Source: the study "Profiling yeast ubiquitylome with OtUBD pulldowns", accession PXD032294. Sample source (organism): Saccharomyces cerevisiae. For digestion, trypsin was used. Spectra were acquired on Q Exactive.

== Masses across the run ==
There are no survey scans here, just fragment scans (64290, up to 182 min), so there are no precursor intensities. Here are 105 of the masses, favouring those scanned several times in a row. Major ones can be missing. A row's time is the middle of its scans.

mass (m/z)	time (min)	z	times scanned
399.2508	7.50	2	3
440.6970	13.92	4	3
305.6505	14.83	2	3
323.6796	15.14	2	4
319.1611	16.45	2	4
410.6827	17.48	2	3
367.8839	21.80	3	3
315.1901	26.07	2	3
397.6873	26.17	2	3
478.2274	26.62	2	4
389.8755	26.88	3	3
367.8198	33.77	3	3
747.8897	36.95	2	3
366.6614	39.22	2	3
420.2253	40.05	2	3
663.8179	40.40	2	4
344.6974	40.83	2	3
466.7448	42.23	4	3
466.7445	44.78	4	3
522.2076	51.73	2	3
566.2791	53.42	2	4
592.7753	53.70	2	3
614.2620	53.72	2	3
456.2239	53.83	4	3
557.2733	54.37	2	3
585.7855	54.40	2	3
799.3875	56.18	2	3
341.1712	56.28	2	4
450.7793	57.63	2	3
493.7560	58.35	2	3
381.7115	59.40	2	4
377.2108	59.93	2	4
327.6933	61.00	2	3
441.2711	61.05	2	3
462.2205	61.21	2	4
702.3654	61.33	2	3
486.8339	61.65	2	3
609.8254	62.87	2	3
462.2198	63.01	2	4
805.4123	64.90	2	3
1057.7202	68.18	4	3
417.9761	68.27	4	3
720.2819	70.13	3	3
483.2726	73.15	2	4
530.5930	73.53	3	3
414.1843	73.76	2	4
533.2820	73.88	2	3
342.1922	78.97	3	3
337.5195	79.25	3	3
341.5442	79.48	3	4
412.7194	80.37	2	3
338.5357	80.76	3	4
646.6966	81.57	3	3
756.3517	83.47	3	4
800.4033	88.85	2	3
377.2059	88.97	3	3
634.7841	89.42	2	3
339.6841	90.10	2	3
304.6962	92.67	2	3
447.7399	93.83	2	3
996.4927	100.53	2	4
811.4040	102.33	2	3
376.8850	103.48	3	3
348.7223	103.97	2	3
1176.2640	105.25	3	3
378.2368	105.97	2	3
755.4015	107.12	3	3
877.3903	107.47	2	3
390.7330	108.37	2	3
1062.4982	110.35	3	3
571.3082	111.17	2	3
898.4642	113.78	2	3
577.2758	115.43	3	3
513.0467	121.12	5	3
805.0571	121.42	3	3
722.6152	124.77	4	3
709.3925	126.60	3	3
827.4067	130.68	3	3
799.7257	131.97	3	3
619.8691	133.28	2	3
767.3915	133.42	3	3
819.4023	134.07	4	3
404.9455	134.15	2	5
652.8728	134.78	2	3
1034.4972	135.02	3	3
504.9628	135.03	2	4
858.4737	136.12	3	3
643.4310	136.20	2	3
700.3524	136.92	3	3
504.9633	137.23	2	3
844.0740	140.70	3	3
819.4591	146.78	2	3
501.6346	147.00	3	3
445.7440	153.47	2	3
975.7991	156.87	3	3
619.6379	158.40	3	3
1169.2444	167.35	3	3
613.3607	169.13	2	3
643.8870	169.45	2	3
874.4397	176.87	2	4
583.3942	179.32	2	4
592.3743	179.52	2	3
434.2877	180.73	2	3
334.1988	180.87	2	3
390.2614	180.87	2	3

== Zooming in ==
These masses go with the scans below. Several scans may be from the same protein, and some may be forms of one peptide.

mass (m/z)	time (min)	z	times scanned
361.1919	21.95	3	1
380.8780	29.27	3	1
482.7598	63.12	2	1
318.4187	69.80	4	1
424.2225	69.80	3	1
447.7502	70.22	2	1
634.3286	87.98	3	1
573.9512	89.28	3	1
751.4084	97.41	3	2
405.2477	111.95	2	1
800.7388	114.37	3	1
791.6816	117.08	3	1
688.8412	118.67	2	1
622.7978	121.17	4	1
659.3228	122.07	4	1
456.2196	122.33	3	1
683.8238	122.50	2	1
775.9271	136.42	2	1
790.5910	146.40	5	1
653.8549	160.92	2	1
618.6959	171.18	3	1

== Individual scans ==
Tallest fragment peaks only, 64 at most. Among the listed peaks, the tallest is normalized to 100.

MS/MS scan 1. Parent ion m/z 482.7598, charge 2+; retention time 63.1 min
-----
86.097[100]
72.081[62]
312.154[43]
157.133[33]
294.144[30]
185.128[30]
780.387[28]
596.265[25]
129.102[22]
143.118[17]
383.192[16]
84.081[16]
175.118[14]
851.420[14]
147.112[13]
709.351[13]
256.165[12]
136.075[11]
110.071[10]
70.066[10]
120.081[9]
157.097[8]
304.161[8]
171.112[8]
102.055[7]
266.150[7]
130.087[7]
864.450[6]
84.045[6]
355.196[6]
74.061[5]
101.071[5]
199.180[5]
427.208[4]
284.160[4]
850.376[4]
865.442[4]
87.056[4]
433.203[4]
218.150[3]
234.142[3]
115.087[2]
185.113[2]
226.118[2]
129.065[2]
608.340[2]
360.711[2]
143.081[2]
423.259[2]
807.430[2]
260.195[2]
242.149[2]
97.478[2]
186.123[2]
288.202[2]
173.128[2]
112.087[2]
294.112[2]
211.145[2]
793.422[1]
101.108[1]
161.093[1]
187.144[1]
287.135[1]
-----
Peak identities: {"84.045": "immonium E-H2O", "86.097": "immonium L/I", "102.055": "immonium E", "112.087": "immonium R-NH3", "115.087": "int. AA-CO", "136.075": "immonium Y", "143.081": "int. AA", "157.133": "a(2)", "175.118": "y(1)", "185.128": "b(2)", "256.165": "b(3)", "287.135": "y(2)-NH3", "304.161": "y(2)", "433.203": "y(3)", "596.265": "y(4)", "709.351": "y(5)", "780.387": "y(6)", "851.420": "y(7)"}
Putative peptide: LAALYEER
Confidence: 99%
Competing matches: none
From: Protein ECM25 (ECM25, P32525)

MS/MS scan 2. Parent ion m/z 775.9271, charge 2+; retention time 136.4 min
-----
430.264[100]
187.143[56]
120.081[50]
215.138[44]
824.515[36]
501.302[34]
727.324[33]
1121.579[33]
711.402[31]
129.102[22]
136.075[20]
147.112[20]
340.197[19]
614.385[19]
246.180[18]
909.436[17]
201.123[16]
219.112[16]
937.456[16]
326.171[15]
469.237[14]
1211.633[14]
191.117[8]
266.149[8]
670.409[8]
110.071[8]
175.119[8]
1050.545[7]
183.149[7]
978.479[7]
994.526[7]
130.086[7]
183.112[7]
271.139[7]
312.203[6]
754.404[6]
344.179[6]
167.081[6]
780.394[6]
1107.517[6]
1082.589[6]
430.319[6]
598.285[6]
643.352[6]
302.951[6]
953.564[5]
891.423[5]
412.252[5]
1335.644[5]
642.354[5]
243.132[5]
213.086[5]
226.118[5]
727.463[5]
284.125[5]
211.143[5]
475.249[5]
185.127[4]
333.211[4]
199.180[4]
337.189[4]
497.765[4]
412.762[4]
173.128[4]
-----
Peak identities: {"129.102": "y(1)-H2O", "130.086": "y(1)-NH3", "147.112": "y(1)", "187.143": "a(2)", "215.138": "b(2)", "412.252": "b(4)-H2O", "430.264": "b(4)", "469.237": "y(8)++", "501.302": "b(5)", "614.385": "b(6)", "937.456": "y(8)", "1050.545": "y(9)", "1121.579": "y(10)"}
Putative peptide: TLSKALTPALC[Trioxidation]KEK
Confidence: 35%
Competing matches: none
From: Protein ECM25 (ECM25, P32525), if the peptide is right

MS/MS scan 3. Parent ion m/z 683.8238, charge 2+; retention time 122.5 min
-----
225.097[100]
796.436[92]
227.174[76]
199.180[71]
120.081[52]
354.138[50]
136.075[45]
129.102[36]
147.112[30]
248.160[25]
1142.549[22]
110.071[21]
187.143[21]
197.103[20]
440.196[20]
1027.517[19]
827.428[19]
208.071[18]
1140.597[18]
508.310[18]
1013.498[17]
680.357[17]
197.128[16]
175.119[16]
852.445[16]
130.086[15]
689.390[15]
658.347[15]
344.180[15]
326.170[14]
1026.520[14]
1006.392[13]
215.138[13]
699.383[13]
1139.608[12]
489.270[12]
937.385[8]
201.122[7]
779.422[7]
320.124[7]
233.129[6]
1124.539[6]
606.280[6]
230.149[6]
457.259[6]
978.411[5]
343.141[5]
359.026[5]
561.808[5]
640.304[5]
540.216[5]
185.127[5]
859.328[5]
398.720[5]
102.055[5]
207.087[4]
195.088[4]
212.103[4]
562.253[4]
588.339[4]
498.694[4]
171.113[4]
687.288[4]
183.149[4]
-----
Peak identities: {"102.055": "immonium E", "110.071": "immonium H", "120.081": "immonium F", "129.102": "y(1)-H2O", "130.086": "y(1)-NH3", "147.112": "y(1)", "197.103": "a(2)", "207.087": "b(2)-H2O", "225.097": "b(2)", "230.149": "y(2)-H2O", "248.160": "y(2)", "320.124": "int. FGD", "354.138": "b(3)", "508.310": "y(4)", "540.216": "b(4)", "640.304": "y(10)++", "680.357": "y(6)", "687.288": "b(5)", "827.428": "y(7)", "859.328": "b(7)", "978.411": "a(8)", "1006.392": "b(8)", "1013.498": "y(8)", "1124.539": "y(9)-H2O", "1142.549": "y(9)"}
Putative peptide: SHEWFGDFITK
Confidence: 99%
Competing matches: none
From: CTP-dependent diacylglycerol kinase 1 (DGK1, Q12382)

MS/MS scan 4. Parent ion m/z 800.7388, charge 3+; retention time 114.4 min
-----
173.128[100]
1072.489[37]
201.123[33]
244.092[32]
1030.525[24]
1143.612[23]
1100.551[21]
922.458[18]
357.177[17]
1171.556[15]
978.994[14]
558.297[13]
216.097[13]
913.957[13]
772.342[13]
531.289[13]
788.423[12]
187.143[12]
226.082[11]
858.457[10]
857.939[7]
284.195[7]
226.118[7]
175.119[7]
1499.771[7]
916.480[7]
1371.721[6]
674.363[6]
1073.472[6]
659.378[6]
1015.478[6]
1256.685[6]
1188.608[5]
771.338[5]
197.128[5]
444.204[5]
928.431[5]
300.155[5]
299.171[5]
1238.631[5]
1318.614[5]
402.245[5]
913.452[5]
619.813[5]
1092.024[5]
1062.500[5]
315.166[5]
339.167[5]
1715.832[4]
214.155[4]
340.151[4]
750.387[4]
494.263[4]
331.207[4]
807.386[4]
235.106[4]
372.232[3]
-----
Peak identities: {"173.128": "a(2)", "175.119": "y(1)", "201.123": "b(2)", "216.097": "int. NT", "226.082": "int. NE-H2O", "244.092": "int. NE", "315.166": "b(3)", "339.167": "int. NEL-H2O", "357.177": "int. NEL", "402.245": "y(3)", "444.204": "b(4)", "531.289": "y(4)", "659.378": "y(5)", "750.387": "y(12)++", "788.423": "y(6)", "857.939": "y(14)++", "913.452": "y(15)-H2O++", "913.957": "y(15)-NH3++", "916.480": "y(7)", "922.458": "y(15)++", "978.994": "y(16)++", "1030.525": "y(8)", "1092.024": "y(18)-NH3++", "1100.551": "y(18)++", "1143.612": "y(9)", "1256.685": "y(10)", "1371.721": "y(11)", "1499.771": "y(12)"}
Putative peptide: TVNELENTQDLLNQEKENLR
Confidence: 99%
Competing matches: none
From: Myosin-1 (MYO1, P08964)

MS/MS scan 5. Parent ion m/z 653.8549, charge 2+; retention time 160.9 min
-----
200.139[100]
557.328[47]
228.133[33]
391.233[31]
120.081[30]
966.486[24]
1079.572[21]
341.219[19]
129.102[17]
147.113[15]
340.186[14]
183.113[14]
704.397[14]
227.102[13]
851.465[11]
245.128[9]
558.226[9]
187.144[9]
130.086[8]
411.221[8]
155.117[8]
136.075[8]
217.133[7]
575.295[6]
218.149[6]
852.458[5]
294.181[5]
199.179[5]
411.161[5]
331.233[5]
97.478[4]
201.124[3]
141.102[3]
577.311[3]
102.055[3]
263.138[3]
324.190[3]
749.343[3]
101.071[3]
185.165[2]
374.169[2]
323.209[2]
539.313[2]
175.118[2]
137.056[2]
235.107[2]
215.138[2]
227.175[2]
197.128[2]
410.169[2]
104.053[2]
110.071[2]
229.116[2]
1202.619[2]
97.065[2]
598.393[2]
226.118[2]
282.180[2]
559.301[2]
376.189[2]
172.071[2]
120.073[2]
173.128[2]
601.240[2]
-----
Peak identities: {"102.055": "immonium E", "120.081": "immonium F", "129.102": "y(1)-H2O", "130.086": "y(1)-NH3", "147.113": "y(1)", "199.179": "int. LL-CO", "200.139": "a(2)", "201.124": "y(2)-NH3", "217.133": "int. FP-CO", "218.149": "y(2)", "227.102": "int. PE", "227.175": "int. LL", "228.133": "b(2)", "229.116": "int. LD", "245.128": "int. FP", "323.209": "b(3)-H2O", "324.190": "b(3)-NH3", "331.233": "y(3)", "340.186": "int. PEI", "341.219": "b(3)", "374.169": "int. FPE", "376.189": "int. LDF", "410.169": "int. DFF", "411.221": "int. PEIA", "539.313": "y(5)-H2O", "557.328": "y(5)", "704.397": "y(6)", "851.465": "y(7)", "966.486": "y(8)", "1079.572": "y(9)"}
Putative peptide: NLLDFFPEIAK
Confidence: 99%
Competing matches: none
From: Protein ECM25 (ECM25, P32525)

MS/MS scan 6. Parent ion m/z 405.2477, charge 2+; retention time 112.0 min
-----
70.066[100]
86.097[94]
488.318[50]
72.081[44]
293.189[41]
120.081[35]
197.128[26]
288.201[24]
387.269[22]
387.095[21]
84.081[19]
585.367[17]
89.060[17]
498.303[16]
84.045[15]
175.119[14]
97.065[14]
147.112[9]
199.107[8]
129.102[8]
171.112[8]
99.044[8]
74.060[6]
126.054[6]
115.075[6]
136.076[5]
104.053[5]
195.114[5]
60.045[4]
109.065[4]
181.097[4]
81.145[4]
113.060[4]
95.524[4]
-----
Peak identities: {"70.066": "immonium P", "72.081": "immonium V", "74.060": "immonium T", "84.045": "a(1)", "86.097": "immonium L/I", "171.112": "int. PT-CO", "175.119": "y(1)", "181.097": "int. PT-H2O", "197.128": "a(2)", "199.107": "int. PT", "288.201": "y(2)", "293.189": "y(5)++", "387.269": "y(3)", "488.318": "y(4)", "585.367": "y(5)"}
Putative peptide: [Gln->pyro-Glu]-QLPTVLR
Confidence: 90%
Competing matches: none
From: AP-3 complex subunit delta (APL5, Q08951)

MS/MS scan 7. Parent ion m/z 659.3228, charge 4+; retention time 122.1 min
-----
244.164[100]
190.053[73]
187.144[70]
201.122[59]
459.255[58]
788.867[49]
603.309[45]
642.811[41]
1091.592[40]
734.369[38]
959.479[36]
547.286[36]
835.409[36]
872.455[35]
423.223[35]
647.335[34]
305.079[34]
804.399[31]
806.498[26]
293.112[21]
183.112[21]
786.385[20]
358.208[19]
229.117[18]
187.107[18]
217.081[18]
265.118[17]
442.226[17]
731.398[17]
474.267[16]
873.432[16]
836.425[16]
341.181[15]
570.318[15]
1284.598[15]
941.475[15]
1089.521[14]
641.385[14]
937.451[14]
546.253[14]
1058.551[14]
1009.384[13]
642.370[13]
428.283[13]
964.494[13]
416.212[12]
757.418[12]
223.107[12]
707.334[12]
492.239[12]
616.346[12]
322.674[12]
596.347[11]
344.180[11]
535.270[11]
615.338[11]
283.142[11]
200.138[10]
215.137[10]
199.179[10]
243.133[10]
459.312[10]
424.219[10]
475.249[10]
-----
Peak identities: {"322.674": "b(6)++", "423.223": "int. PPID", "474.267": "y(4)", "547.286": "b(5)", "603.309": "y(5)", "642.811": "y(10)++", "707.334": "y(11)++", "731.398": "y(6)", "757.418": "b(7)", "788.867": "y(12)++", "872.455": "b(8)", "941.475": "b(9)-H2O", "959.479": "b(9)", "1058.551": "b(10)"}
Putative peptide: GTYKPPIDSVYEFDQYKEAIDR
Confidence: 99%
Competing matches: none
From: Protein YIM1 (YIM1, P28625)

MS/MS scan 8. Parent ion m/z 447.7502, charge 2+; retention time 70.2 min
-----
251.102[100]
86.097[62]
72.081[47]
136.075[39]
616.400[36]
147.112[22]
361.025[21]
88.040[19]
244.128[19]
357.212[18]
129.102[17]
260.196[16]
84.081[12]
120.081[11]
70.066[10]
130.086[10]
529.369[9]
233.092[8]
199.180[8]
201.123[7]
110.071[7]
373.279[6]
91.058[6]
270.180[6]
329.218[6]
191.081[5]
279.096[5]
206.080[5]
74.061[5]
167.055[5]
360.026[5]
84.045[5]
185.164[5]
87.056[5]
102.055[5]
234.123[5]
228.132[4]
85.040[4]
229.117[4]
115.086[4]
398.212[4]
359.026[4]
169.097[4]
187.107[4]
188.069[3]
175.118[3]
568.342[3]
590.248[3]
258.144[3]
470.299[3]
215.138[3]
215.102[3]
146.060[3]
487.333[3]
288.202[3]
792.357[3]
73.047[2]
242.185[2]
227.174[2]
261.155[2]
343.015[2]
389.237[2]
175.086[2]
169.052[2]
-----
Peak identities: {"72.081": "immonium V", "84.081": "immonium K-NH3", "86.097": "immonium L/I", "88.040": "a(1)", "129.102": "y(1)-H2O", "130.086": "y(1)-NH3", "136.075": "immonium Y", "147.112": "y(1)", "199.180": "int. II-CO", "227.174": "int. II", "242.185": "y(2)-H2O", "244.128": "int. SGV", "251.102": "a(2)", "260.196": "y(2)", "270.180": "int. GVI", "279.096": "b(2)", "357.212": "int. SGVI", "373.279": "y(3)", "529.369": "y(5)", "616.400": "y(6)"}
Putative peptide: DYSGVIIK
Confidence: 99%
Competing matches: none
From: Protein YIM1 (YIM1, P28625)

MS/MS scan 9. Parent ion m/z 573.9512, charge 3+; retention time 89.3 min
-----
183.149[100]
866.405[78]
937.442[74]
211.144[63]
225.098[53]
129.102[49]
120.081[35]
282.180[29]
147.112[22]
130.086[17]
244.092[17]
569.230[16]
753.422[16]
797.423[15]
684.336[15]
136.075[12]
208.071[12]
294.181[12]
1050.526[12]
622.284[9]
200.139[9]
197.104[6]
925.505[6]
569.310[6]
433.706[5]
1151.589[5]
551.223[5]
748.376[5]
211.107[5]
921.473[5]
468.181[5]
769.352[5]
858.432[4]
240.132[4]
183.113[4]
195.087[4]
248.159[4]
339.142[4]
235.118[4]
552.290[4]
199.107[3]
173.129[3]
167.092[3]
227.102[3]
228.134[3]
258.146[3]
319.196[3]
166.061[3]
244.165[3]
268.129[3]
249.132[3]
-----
Peak identities: {"120.081": "immonium F", "129.102": "y(1)-H2O", "130.086": "y(1)-NH3", "147.112": "y(1)", "197.104": "a(2)", "225.098": "b(2)", "294.181": "y(2)", "339.142": "b(3)", "468.181": "b(4)", "551.223": "b(5)-H2O", "552.290": "y(4)-NH3", "569.230": "b(5)", "569.310": "y(4)", "684.336": "y(5)", "748.376": "y(12)++", "797.423": "y(6)", "925.505": "y(7)", "1151.589": "y(9)"}
Putative peptide: SHNETPEKLDQFFK
Confidence: 99%
Competing matches: none
From: AP-3 complex subunit delta (APL5, Q08951)

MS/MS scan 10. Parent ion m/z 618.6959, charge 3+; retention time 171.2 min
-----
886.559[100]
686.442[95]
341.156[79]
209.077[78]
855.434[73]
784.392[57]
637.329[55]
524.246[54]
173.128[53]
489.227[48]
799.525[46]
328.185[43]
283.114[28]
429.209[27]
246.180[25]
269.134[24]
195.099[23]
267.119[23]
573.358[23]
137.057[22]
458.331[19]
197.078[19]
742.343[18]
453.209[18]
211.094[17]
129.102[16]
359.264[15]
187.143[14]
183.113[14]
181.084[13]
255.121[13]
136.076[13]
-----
Peak identities: {"129.102": "y(1)-H2O", "246.180": "y(2)", "328.185": "int. LDV", "359.264": "y(3)", "453.209": "b(4)", "458.331": "y(4)", "524.246": "b(5)", "573.358": "y(5)", "637.329": "b(6)", "686.442": "y(6)", "784.392": "b(7)", "799.525": "y(7)", "855.434": "b(8)", "886.559": "y(8)"}
Putative peptide: ESHVAIFALSLLDVLVK
Confidence: 98%
Competing matches: none
From: ADP-ribosylation factor-binding protein GGA2 (GGA2, P38817)

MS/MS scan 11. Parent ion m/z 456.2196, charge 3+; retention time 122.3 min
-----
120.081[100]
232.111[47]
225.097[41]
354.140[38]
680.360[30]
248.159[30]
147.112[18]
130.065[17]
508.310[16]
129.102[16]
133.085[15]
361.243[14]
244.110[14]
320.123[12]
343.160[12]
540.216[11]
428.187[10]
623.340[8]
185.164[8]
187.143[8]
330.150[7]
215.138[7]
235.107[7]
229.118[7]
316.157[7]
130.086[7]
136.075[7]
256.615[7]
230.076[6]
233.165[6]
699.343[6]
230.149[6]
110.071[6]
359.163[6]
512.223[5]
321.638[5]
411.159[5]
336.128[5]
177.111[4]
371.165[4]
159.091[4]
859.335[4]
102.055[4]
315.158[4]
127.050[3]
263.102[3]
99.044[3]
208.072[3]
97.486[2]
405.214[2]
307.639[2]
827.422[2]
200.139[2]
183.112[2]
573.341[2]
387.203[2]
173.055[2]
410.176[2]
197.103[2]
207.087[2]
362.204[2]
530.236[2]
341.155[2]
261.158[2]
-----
The same neutral mass as scan 3, in a different charge state and at about the same time. The peaks in common include that scan's b(3), b(4), b(7), y(1), y(2), y(4), y(6) and y(7).
Peak identities: {"102.055": "immonium E", "110.071": "immonium H", "120.081": "immonium F", "129.102": "y(1)-H2O", "130.086": "y(1)-NH3", "147.112": "y(1)", "159.091": "immonium W", "173.055": "int. GD", "187.143": "int. IT-CO", "197.103": "a(2)", "207.087": "b(2)-H2O", "215.138": "int. IT", "225.097": "b(2)", "230.149": "y(2)-H2O", "233.165": "int. FI-CO", "235.107": "int. DF-CO", "248.159": "y(2)", "261.158": "int. FI", "263.102": "int. DF", "320.123": "int. FGD", "336.128": "b(3)-H2O", "354.140": "b(3)", "361.243": "y(3)", "362.204": "int. FIT", "405.214": "y(7)-H2O++", "508.310": "y(4)", "512.223": "a(4)", "540.216": "b(4)", "623.340": "y(5)", "680.360": "y(6)", "827.422": "y(7)", "859.335": "b(7)"}
Putative peptide: SHEWFGDFITK
Confidence: 99%
Competing matches: none
From: CTP-dependent diacylglycerol kinase 1 (DGK1, Q12382)

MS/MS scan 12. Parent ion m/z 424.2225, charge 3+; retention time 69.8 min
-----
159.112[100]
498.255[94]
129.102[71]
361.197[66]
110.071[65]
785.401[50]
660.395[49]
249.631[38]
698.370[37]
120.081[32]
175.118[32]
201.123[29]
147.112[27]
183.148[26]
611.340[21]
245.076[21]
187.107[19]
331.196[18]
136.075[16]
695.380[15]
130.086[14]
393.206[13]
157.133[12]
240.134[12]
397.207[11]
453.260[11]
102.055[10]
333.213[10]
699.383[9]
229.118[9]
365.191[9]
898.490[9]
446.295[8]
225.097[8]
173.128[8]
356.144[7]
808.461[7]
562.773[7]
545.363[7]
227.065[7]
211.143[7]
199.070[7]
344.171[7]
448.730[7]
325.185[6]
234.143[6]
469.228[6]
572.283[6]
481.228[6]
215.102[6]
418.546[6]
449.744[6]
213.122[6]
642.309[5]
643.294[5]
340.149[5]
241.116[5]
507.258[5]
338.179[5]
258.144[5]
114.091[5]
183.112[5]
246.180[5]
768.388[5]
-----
Peak identities: {"102.055": "immonium E", "110.071": "immonium H", "173.128": "int. LS-CO", "175.118": "y(1)", "183.112": "int. LS-H2O", "201.123": "int. LS", "227.065": "int. ED-H2O", "229.118": "int. DL", "240.134": "b(2)-H2O", "241.116": "b(2)-NH3", "245.076": "int. ED", "249.631": "y(3)++", "258.144": "b(2)", "338.179": "int. SIH", "344.171": "y(2)-NH3", "356.144": "b(3)-NH3", "361.197": "y(2)", "393.206": "y(6)++", "418.546": "precursor-NH3+++", "449.744": "y(7)++", "469.228": "b(4)-NH3", "481.228": "y(3)-NH3", "498.255": "y(3)", "507.258": "y(8)++", "562.773": "y(9)-H2O++", "611.340": "y(4)", "642.309": "b(6)-H2O", "643.294": "b(6)-NH3", "698.370": "y(5)", "785.401": "y(6)", "898.490": "y(7)"}
Putative peptide: KEDLSSIHWR
Confidence: 99%
Competing matches: none
From: Oxysterol-binding protein homolog 4 (KES1, P35844)

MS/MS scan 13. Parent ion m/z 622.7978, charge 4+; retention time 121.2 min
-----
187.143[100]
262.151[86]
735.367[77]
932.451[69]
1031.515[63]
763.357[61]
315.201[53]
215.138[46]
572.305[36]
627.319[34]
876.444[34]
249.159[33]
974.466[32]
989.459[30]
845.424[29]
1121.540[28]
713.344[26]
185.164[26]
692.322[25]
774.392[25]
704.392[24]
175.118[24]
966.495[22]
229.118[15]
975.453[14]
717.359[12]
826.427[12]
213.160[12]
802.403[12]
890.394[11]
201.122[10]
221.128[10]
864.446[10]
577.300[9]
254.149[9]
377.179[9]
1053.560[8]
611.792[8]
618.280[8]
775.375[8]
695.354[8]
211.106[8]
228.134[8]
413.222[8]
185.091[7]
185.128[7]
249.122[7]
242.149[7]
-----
Peak identities: {"175.118": "y(1)", "201.122": "int. VE-CO", "211.106": "int. VE-H2O", "221.128": "int. TF-CO", "229.118": "int. VE", "249.122": "int. TF", "262.151": "y(2)", "315.201": "b(3)", "377.179": "y(3)", "572.305": "b(6)", "611.792": "y(10)++", "627.319": "y(5)", "717.359": "b(7)-H2O", "735.367": "b(7)", "763.357": "y(13)++", "774.392": "y(6)", "845.424": "y(7)", "974.466": "y(8)", "1121.540": "y(9)"}
Putative peptide: KSVEGAYIDDSTTFEAFHLDSR
Confidence: 99%
Competing matches: none
From: ATP-dependent RNA helicase DBP9 (DBP9, Q06218)

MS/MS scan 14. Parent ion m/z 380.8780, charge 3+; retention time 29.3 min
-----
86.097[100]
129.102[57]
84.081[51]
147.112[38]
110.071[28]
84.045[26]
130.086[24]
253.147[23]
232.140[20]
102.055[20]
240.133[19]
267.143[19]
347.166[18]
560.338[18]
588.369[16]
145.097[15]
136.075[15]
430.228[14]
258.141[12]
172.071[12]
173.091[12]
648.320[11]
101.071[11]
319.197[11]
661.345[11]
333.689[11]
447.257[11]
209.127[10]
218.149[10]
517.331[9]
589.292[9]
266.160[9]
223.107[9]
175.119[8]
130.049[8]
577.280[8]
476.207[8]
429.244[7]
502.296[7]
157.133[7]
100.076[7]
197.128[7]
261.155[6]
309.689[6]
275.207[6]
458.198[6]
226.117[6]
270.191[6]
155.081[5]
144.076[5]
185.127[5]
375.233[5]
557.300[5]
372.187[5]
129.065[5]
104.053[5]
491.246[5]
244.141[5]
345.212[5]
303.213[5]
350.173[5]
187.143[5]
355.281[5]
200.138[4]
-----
Peak identities: {"84.045": "immonium Q-NH3", "84.081": "immonium K-NH3", "86.097": "immonium L/I", "101.071": "immonium Q", "104.053": "immonium M", "110.071": "immonium H", "129.102": "y(1)-H2O", "130.086": "y(1)-NH3", "147.112": "y(1)", "200.138": "y(2)-H2O", "218.149": "y(2)", "266.160": "b(2)", "319.197": "y(3)", "429.244": "y(4)-H2O", "430.228": "y(4)-NH3", "447.257": "y(4)", "560.338": "y(5)"}
Putative peptide: HKPSMLQTAK
Confidence: 99%
Competing matches: none
From: ATP-dependent RNA helicase DBP9 (DBP9, Q06218)

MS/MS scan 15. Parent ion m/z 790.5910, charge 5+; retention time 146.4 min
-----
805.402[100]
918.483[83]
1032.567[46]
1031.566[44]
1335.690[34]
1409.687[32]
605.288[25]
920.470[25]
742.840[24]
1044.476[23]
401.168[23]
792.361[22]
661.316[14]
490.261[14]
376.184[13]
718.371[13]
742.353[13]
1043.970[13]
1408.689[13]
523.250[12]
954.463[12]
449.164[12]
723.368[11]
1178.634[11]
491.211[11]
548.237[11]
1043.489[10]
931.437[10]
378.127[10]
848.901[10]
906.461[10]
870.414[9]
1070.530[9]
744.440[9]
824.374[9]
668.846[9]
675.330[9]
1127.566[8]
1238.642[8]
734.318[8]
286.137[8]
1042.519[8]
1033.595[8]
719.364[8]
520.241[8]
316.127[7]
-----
Peak identities: {"316.127": "b(2)", "376.184": "y(3)", "523.250": "y(4)", "723.368": "y(6)", "734.318": "b(12)-NH3++", "792.361": "b(13)++", "805.402": "y(14)++", "824.374": "b(6)", "848.901": "b(14)++", "1042.519": "y(9)", "1070.530": "y(19)++", "1238.642": "y(11)", "1335.690": "y(12)"}
Putative peptide: WENKEHPEFGETVLLSEQVSHHPPVTAFSIFNDK
Confidence: 90%
Competing matches: none
From: Oxysterol-binding protein homolog 4 (KES1, P35844)

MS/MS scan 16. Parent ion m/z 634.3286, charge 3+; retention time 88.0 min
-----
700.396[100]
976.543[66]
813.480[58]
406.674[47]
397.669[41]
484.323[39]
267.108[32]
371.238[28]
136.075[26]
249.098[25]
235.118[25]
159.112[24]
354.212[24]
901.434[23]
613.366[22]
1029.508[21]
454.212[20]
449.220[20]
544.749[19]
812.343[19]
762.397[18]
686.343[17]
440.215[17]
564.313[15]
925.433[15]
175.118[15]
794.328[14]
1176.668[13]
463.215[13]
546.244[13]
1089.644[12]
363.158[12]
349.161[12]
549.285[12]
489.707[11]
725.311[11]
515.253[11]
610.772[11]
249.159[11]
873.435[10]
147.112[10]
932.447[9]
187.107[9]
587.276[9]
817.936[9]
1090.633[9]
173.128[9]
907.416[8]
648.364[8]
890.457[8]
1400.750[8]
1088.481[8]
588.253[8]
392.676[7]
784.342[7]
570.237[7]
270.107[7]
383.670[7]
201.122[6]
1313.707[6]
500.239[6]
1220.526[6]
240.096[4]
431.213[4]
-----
Peak identities: {"136.075": "immonium Y", "173.128": "int. SI-CO", "175.118": "y(1)", "201.122": "int. SI", "235.118": "int. HP", "249.098": "b(2)-H2O", "267.108": "b(2)", "354.212": "y(3)-NH3", "363.158": "b(6)++", "371.238": "y(3)", "397.669": "b(7)-H2O++", "406.674": "b(7)++", "454.212": "b(8)-H2O++", "463.215": "b(8)++", "484.323": "y(4)", "544.749": "b(9)++", "546.244": "int. PHSHS", "570.237": "b(5)-H2O", "588.253": "b(5)", "613.366": "y(5)", "648.364": "y(11)-H2O++", "700.396": "y(6)", "725.311": "b(6)", "784.342": "a(7)", "794.328": "b(7)-H2O", "812.343": "b(7)", "813.480": "y(7)", "817.936": "y(14)++", "907.416": "b(8)-H2O", "925.433": "b(8)", "976.543": "y(8)", "1088.481": "b(9)", "1176.668": "y(10)", "1313.707": "y(11)", "1400.750": "y(12)"}
Putative peptide: [Acetyl]-SHPHSHSIYLSELPVR
Confidence: 99%
Competing matches: none
From: ADP-ribosylation factor-binding protein GGA2 (GGA2, P38817)

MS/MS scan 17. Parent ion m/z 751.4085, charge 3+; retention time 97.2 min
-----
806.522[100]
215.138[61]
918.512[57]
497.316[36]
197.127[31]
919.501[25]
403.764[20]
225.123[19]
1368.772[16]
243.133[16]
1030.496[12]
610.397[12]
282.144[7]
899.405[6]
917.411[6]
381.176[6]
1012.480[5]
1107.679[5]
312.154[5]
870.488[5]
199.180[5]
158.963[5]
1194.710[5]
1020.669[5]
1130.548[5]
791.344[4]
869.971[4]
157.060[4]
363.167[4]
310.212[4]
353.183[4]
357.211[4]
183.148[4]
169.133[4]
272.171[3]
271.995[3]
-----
Peak identities: {"169.133": "int. PV-CO", "197.127": "int. PV", "215.138": "a(2)", "225.123": "b(2)-H2O", "243.133": "b(2)", "272.171": "y(2)", "282.144": "int. SPP", "310.212": "int. IPV", "312.154": "b(3)-H2O", "403.764": "y(7)++", "497.316": "y(4)", "610.397": "y(5)", "806.522": "y(7)", "918.512": "y(18)++", "1107.679": "y(10)", "1194.710": "y(11)", "1368.772": "y(13)"}
Putative peptide: EISSPPSSVSSSSTIPVLPKPR
Confidence: 90%
Competing matches: none
From: Protein ECM25 (ECM25, P32525)

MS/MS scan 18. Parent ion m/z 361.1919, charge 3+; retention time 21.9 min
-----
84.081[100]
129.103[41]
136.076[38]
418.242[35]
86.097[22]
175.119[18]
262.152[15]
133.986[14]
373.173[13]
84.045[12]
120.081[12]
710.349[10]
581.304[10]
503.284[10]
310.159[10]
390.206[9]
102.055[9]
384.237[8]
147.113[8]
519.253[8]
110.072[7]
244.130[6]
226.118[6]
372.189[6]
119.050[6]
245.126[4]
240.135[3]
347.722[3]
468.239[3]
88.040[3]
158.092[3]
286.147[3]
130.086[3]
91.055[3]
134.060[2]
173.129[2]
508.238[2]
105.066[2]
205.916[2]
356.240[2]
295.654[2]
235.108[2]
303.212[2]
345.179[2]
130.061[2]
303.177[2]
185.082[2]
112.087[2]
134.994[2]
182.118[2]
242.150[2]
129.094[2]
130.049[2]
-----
Peak identities: {"84.045": "immonium E-H2O", "84.081": "immonium K-NH3", "88.040": "immonium D", "102.055": "immonium E", "112.087": "immonium R-NH3", "136.076": "immonium Y", "158.092": "y(1)-NH3", "175.119": "y(1)", "226.118": "b(2)-H2O", "244.130": "b(2)", "245.126": "y(2)-NH3", "262.152": "y(2)", "373.173": "int. DKE", "418.242": "y(4)", "581.304": "y(5)", "710.349": "y(6)"}
Putative peptide: KDKEYGVSR
Confidence: 99%
Competing matches: none
From: ATP-dependent RNA helicase DBP9 (DBP9, Q06218)

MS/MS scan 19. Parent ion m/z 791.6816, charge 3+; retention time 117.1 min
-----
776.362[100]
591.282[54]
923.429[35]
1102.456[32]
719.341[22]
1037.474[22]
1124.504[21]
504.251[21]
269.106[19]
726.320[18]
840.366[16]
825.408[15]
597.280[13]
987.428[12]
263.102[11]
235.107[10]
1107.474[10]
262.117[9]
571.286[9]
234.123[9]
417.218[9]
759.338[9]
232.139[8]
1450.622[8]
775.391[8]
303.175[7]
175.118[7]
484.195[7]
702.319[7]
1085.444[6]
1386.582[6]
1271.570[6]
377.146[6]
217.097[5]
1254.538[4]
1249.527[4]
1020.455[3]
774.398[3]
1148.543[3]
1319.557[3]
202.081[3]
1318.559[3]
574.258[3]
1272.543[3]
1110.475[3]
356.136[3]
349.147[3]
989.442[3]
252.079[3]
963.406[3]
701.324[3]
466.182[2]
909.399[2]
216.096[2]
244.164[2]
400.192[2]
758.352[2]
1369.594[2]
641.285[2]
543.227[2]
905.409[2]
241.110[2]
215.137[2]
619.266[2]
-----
Peak identities: {"175.118": "y(1)", "202.081": "int. SN", "216.096": "int. SQ", "217.097": "int. FS-H2O", "232.139": "y(2)", "234.123": "int. NF-CO", "235.107": "int. FS", "241.110": "a(2)", "262.117": "int. NF", "263.102": "int. FD", "269.106": "b(2)", "303.175": "y(3)", "349.147": "int. FSN", "356.136": "b(3)", "377.146": "int. NFD", "400.192": "y(4)-NH3", "417.218": "y(4)", "466.182": "b(4)-H2O", "484.195": "b(4)", "504.251": "y(5)", "574.258": "y(6)-NH3", "591.282": "y(6)", "597.280": "b(5)", "701.324": "y(7)-H2O", "702.319": "y(7)-NH3", "719.341": "y(7)", "726.320": "b(6)", "758.352": "y(8)-H2O", "759.338": "y(8)-NH3", "776.362": "y(8)", "840.366": "b(7)", "923.429": "y(9)", "987.428": "b(8)", "1037.474": "y(10)", "1102.456": "b(9)", "1107.474": "y(11)-NH3", "1124.504": "y(11)", "1249.527": "b(10)", "1254.538": "y(12)-NH3", "1271.570": "y(12)"}
Putative peptide: MHSQLENFDFSNFGQSSNAGR
Confidence: 99%
Competing matches: none
From: AP-3 complex subunit delta (APL5, Q08951)

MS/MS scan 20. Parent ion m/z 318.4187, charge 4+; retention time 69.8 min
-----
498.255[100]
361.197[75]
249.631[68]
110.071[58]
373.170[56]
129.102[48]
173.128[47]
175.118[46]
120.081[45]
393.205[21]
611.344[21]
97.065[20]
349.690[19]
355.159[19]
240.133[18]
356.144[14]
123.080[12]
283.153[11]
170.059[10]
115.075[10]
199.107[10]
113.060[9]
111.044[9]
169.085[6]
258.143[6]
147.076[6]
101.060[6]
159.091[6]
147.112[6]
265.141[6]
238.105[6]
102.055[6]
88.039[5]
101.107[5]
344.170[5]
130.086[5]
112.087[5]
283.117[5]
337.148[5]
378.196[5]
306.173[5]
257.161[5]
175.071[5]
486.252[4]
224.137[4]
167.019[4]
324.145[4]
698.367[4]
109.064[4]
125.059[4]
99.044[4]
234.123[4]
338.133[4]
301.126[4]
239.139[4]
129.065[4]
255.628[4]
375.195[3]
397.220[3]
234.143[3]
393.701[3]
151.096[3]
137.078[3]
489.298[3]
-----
The same neutral mass as scan 12, at another charge and at about the same time. The peaks in common include scan 12's b(2), y(1), y(2), y(3), y(3)++, y(4), y(5) and y(6)++.
Peak identities: {"88.039": "immonium D", "101.107": "a(1)", "102.055": "immonium E", "110.071": "immonium H", "112.087": "immonium R-NH3", "147.076": "int. SS-CO", "159.091": "immonium W", "175.071": "int. SS", "175.118": "y(1)", "240.133": "b(2)-H2O", "249.631": "y(3)++", "258.143": "b(2)", "306.173": "y(4)++", "324.145": "int. HW", "344.170": "y(2)-NH3", "349.690": "y(5)++", "355.159": "b(3)-H2O", "356.144": "b(3)-NH3", "361.197": "y(2)", "373.170": "b(3)", "378.196": "b(7)-H2O++", "393.205": "y(6)++", "486.252": "b(4)", "498.255": "y(3)", "611.344": "y(4)", "698.367": "y(5)"}
Putative peptide: KEDLSSIHWR
Confidence: 99%
Competing matches: none
From: Oxysterol-binding protein homolog 4 (KES1, P35844)

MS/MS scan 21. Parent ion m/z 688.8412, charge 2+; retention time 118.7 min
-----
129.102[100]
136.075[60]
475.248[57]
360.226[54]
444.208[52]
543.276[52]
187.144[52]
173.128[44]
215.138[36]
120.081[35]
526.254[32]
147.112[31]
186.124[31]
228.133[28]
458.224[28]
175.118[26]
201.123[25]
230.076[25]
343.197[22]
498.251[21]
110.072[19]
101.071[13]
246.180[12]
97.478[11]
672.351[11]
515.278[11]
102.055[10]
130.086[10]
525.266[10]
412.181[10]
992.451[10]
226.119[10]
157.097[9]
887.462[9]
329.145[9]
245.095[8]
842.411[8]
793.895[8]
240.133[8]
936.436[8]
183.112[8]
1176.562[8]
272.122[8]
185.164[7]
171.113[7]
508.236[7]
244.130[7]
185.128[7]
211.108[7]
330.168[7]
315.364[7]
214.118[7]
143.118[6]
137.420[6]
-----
Peak identities: no ion series assigned
Putative peptide: unassigned

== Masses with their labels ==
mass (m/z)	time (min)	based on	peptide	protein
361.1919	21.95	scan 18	KDKEYGVSR	DBP9
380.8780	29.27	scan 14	HKPSMLQTAK	DBP9
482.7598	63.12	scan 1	LAALYEER	ECM25
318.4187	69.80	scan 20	KEDLSSIHWR	KES1
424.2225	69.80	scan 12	KEDLSSIHWR	KES1
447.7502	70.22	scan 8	DYSGVIIK	YIM1
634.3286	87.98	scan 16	[Acetyl]-SHPHSHSIYLSELPVR	GGA2
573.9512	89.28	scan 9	SHNETPEKLDQFFK	APL5
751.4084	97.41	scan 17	EISSPPSSVSSSSTIPVLPKPR	ECM25
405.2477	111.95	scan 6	[Gln->pyro-Glu]-QLPTVLR	APL5
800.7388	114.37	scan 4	TVNELENTQDLLNQEKENLR	MYO1
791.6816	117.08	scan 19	MHSQLENFDFSNFGQSSNAGR	APL5
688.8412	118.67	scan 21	unknown	-
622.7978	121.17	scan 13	KSVEGAYIDDSTTFEAFHLDSR	DBP9
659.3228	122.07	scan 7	GTYKPPIDSVYEFDQYKEAIDR	YIM1
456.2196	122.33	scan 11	SHEWFGDFITK	DGK1
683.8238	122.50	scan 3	SHEWFGDFITK	DGK1
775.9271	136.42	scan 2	TLSKALTPALC[Trioxidation]KEK (only a guess)	ECM25, if the peptide is right
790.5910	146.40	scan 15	WENKEHPEFGETVLLSEQVSHHPPVTAFSIFNDK	KES1
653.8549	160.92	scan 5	NLLDFFPEIAK	ECM25
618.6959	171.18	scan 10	ESHVAIFALSLLDVLVK	GGA2

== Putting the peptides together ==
- Scans 1, 5 and 17: 3 peptides of Protein ECM25 (ECM25, P32525). These scans cover residues 350-382 and 578-585 of its 599 residues. Scan 2 may belong here too.
- Scans 6, 9 and 19: 3 peptides of AP-3 complex subunit delta (APL5, Q08951). These scans cover residues 36-49, 507-513 and 835-855 of its 932 residues.
- Scans 7 and 8: 2 peptides of Protein YIM1 (YIM1, P28625). These scans cover residues 73-80 and 329-350 of its 365 residues.
- Scans 10 and 16: 2 peptides of ADP-ribosylation factor-binding protein GGA2 (GGA2, P38817). These scans cover residues 2-17 and 76-92 of its 585 residues.
- Scans 12, 15 and 20: 2 peptides of Oxysterol-binding protein homolog 4 (KES1, P35844). These scans cover residues 123-156 and 411-420 of its 434 residues.
- Scans 13, 14 and 18: 3 peptides of ATP-dependent RNA helicase DBP9 (DBP9, Q06218). These scans cover residues 6-27, 377-385 and 436-445 of its 594 residues.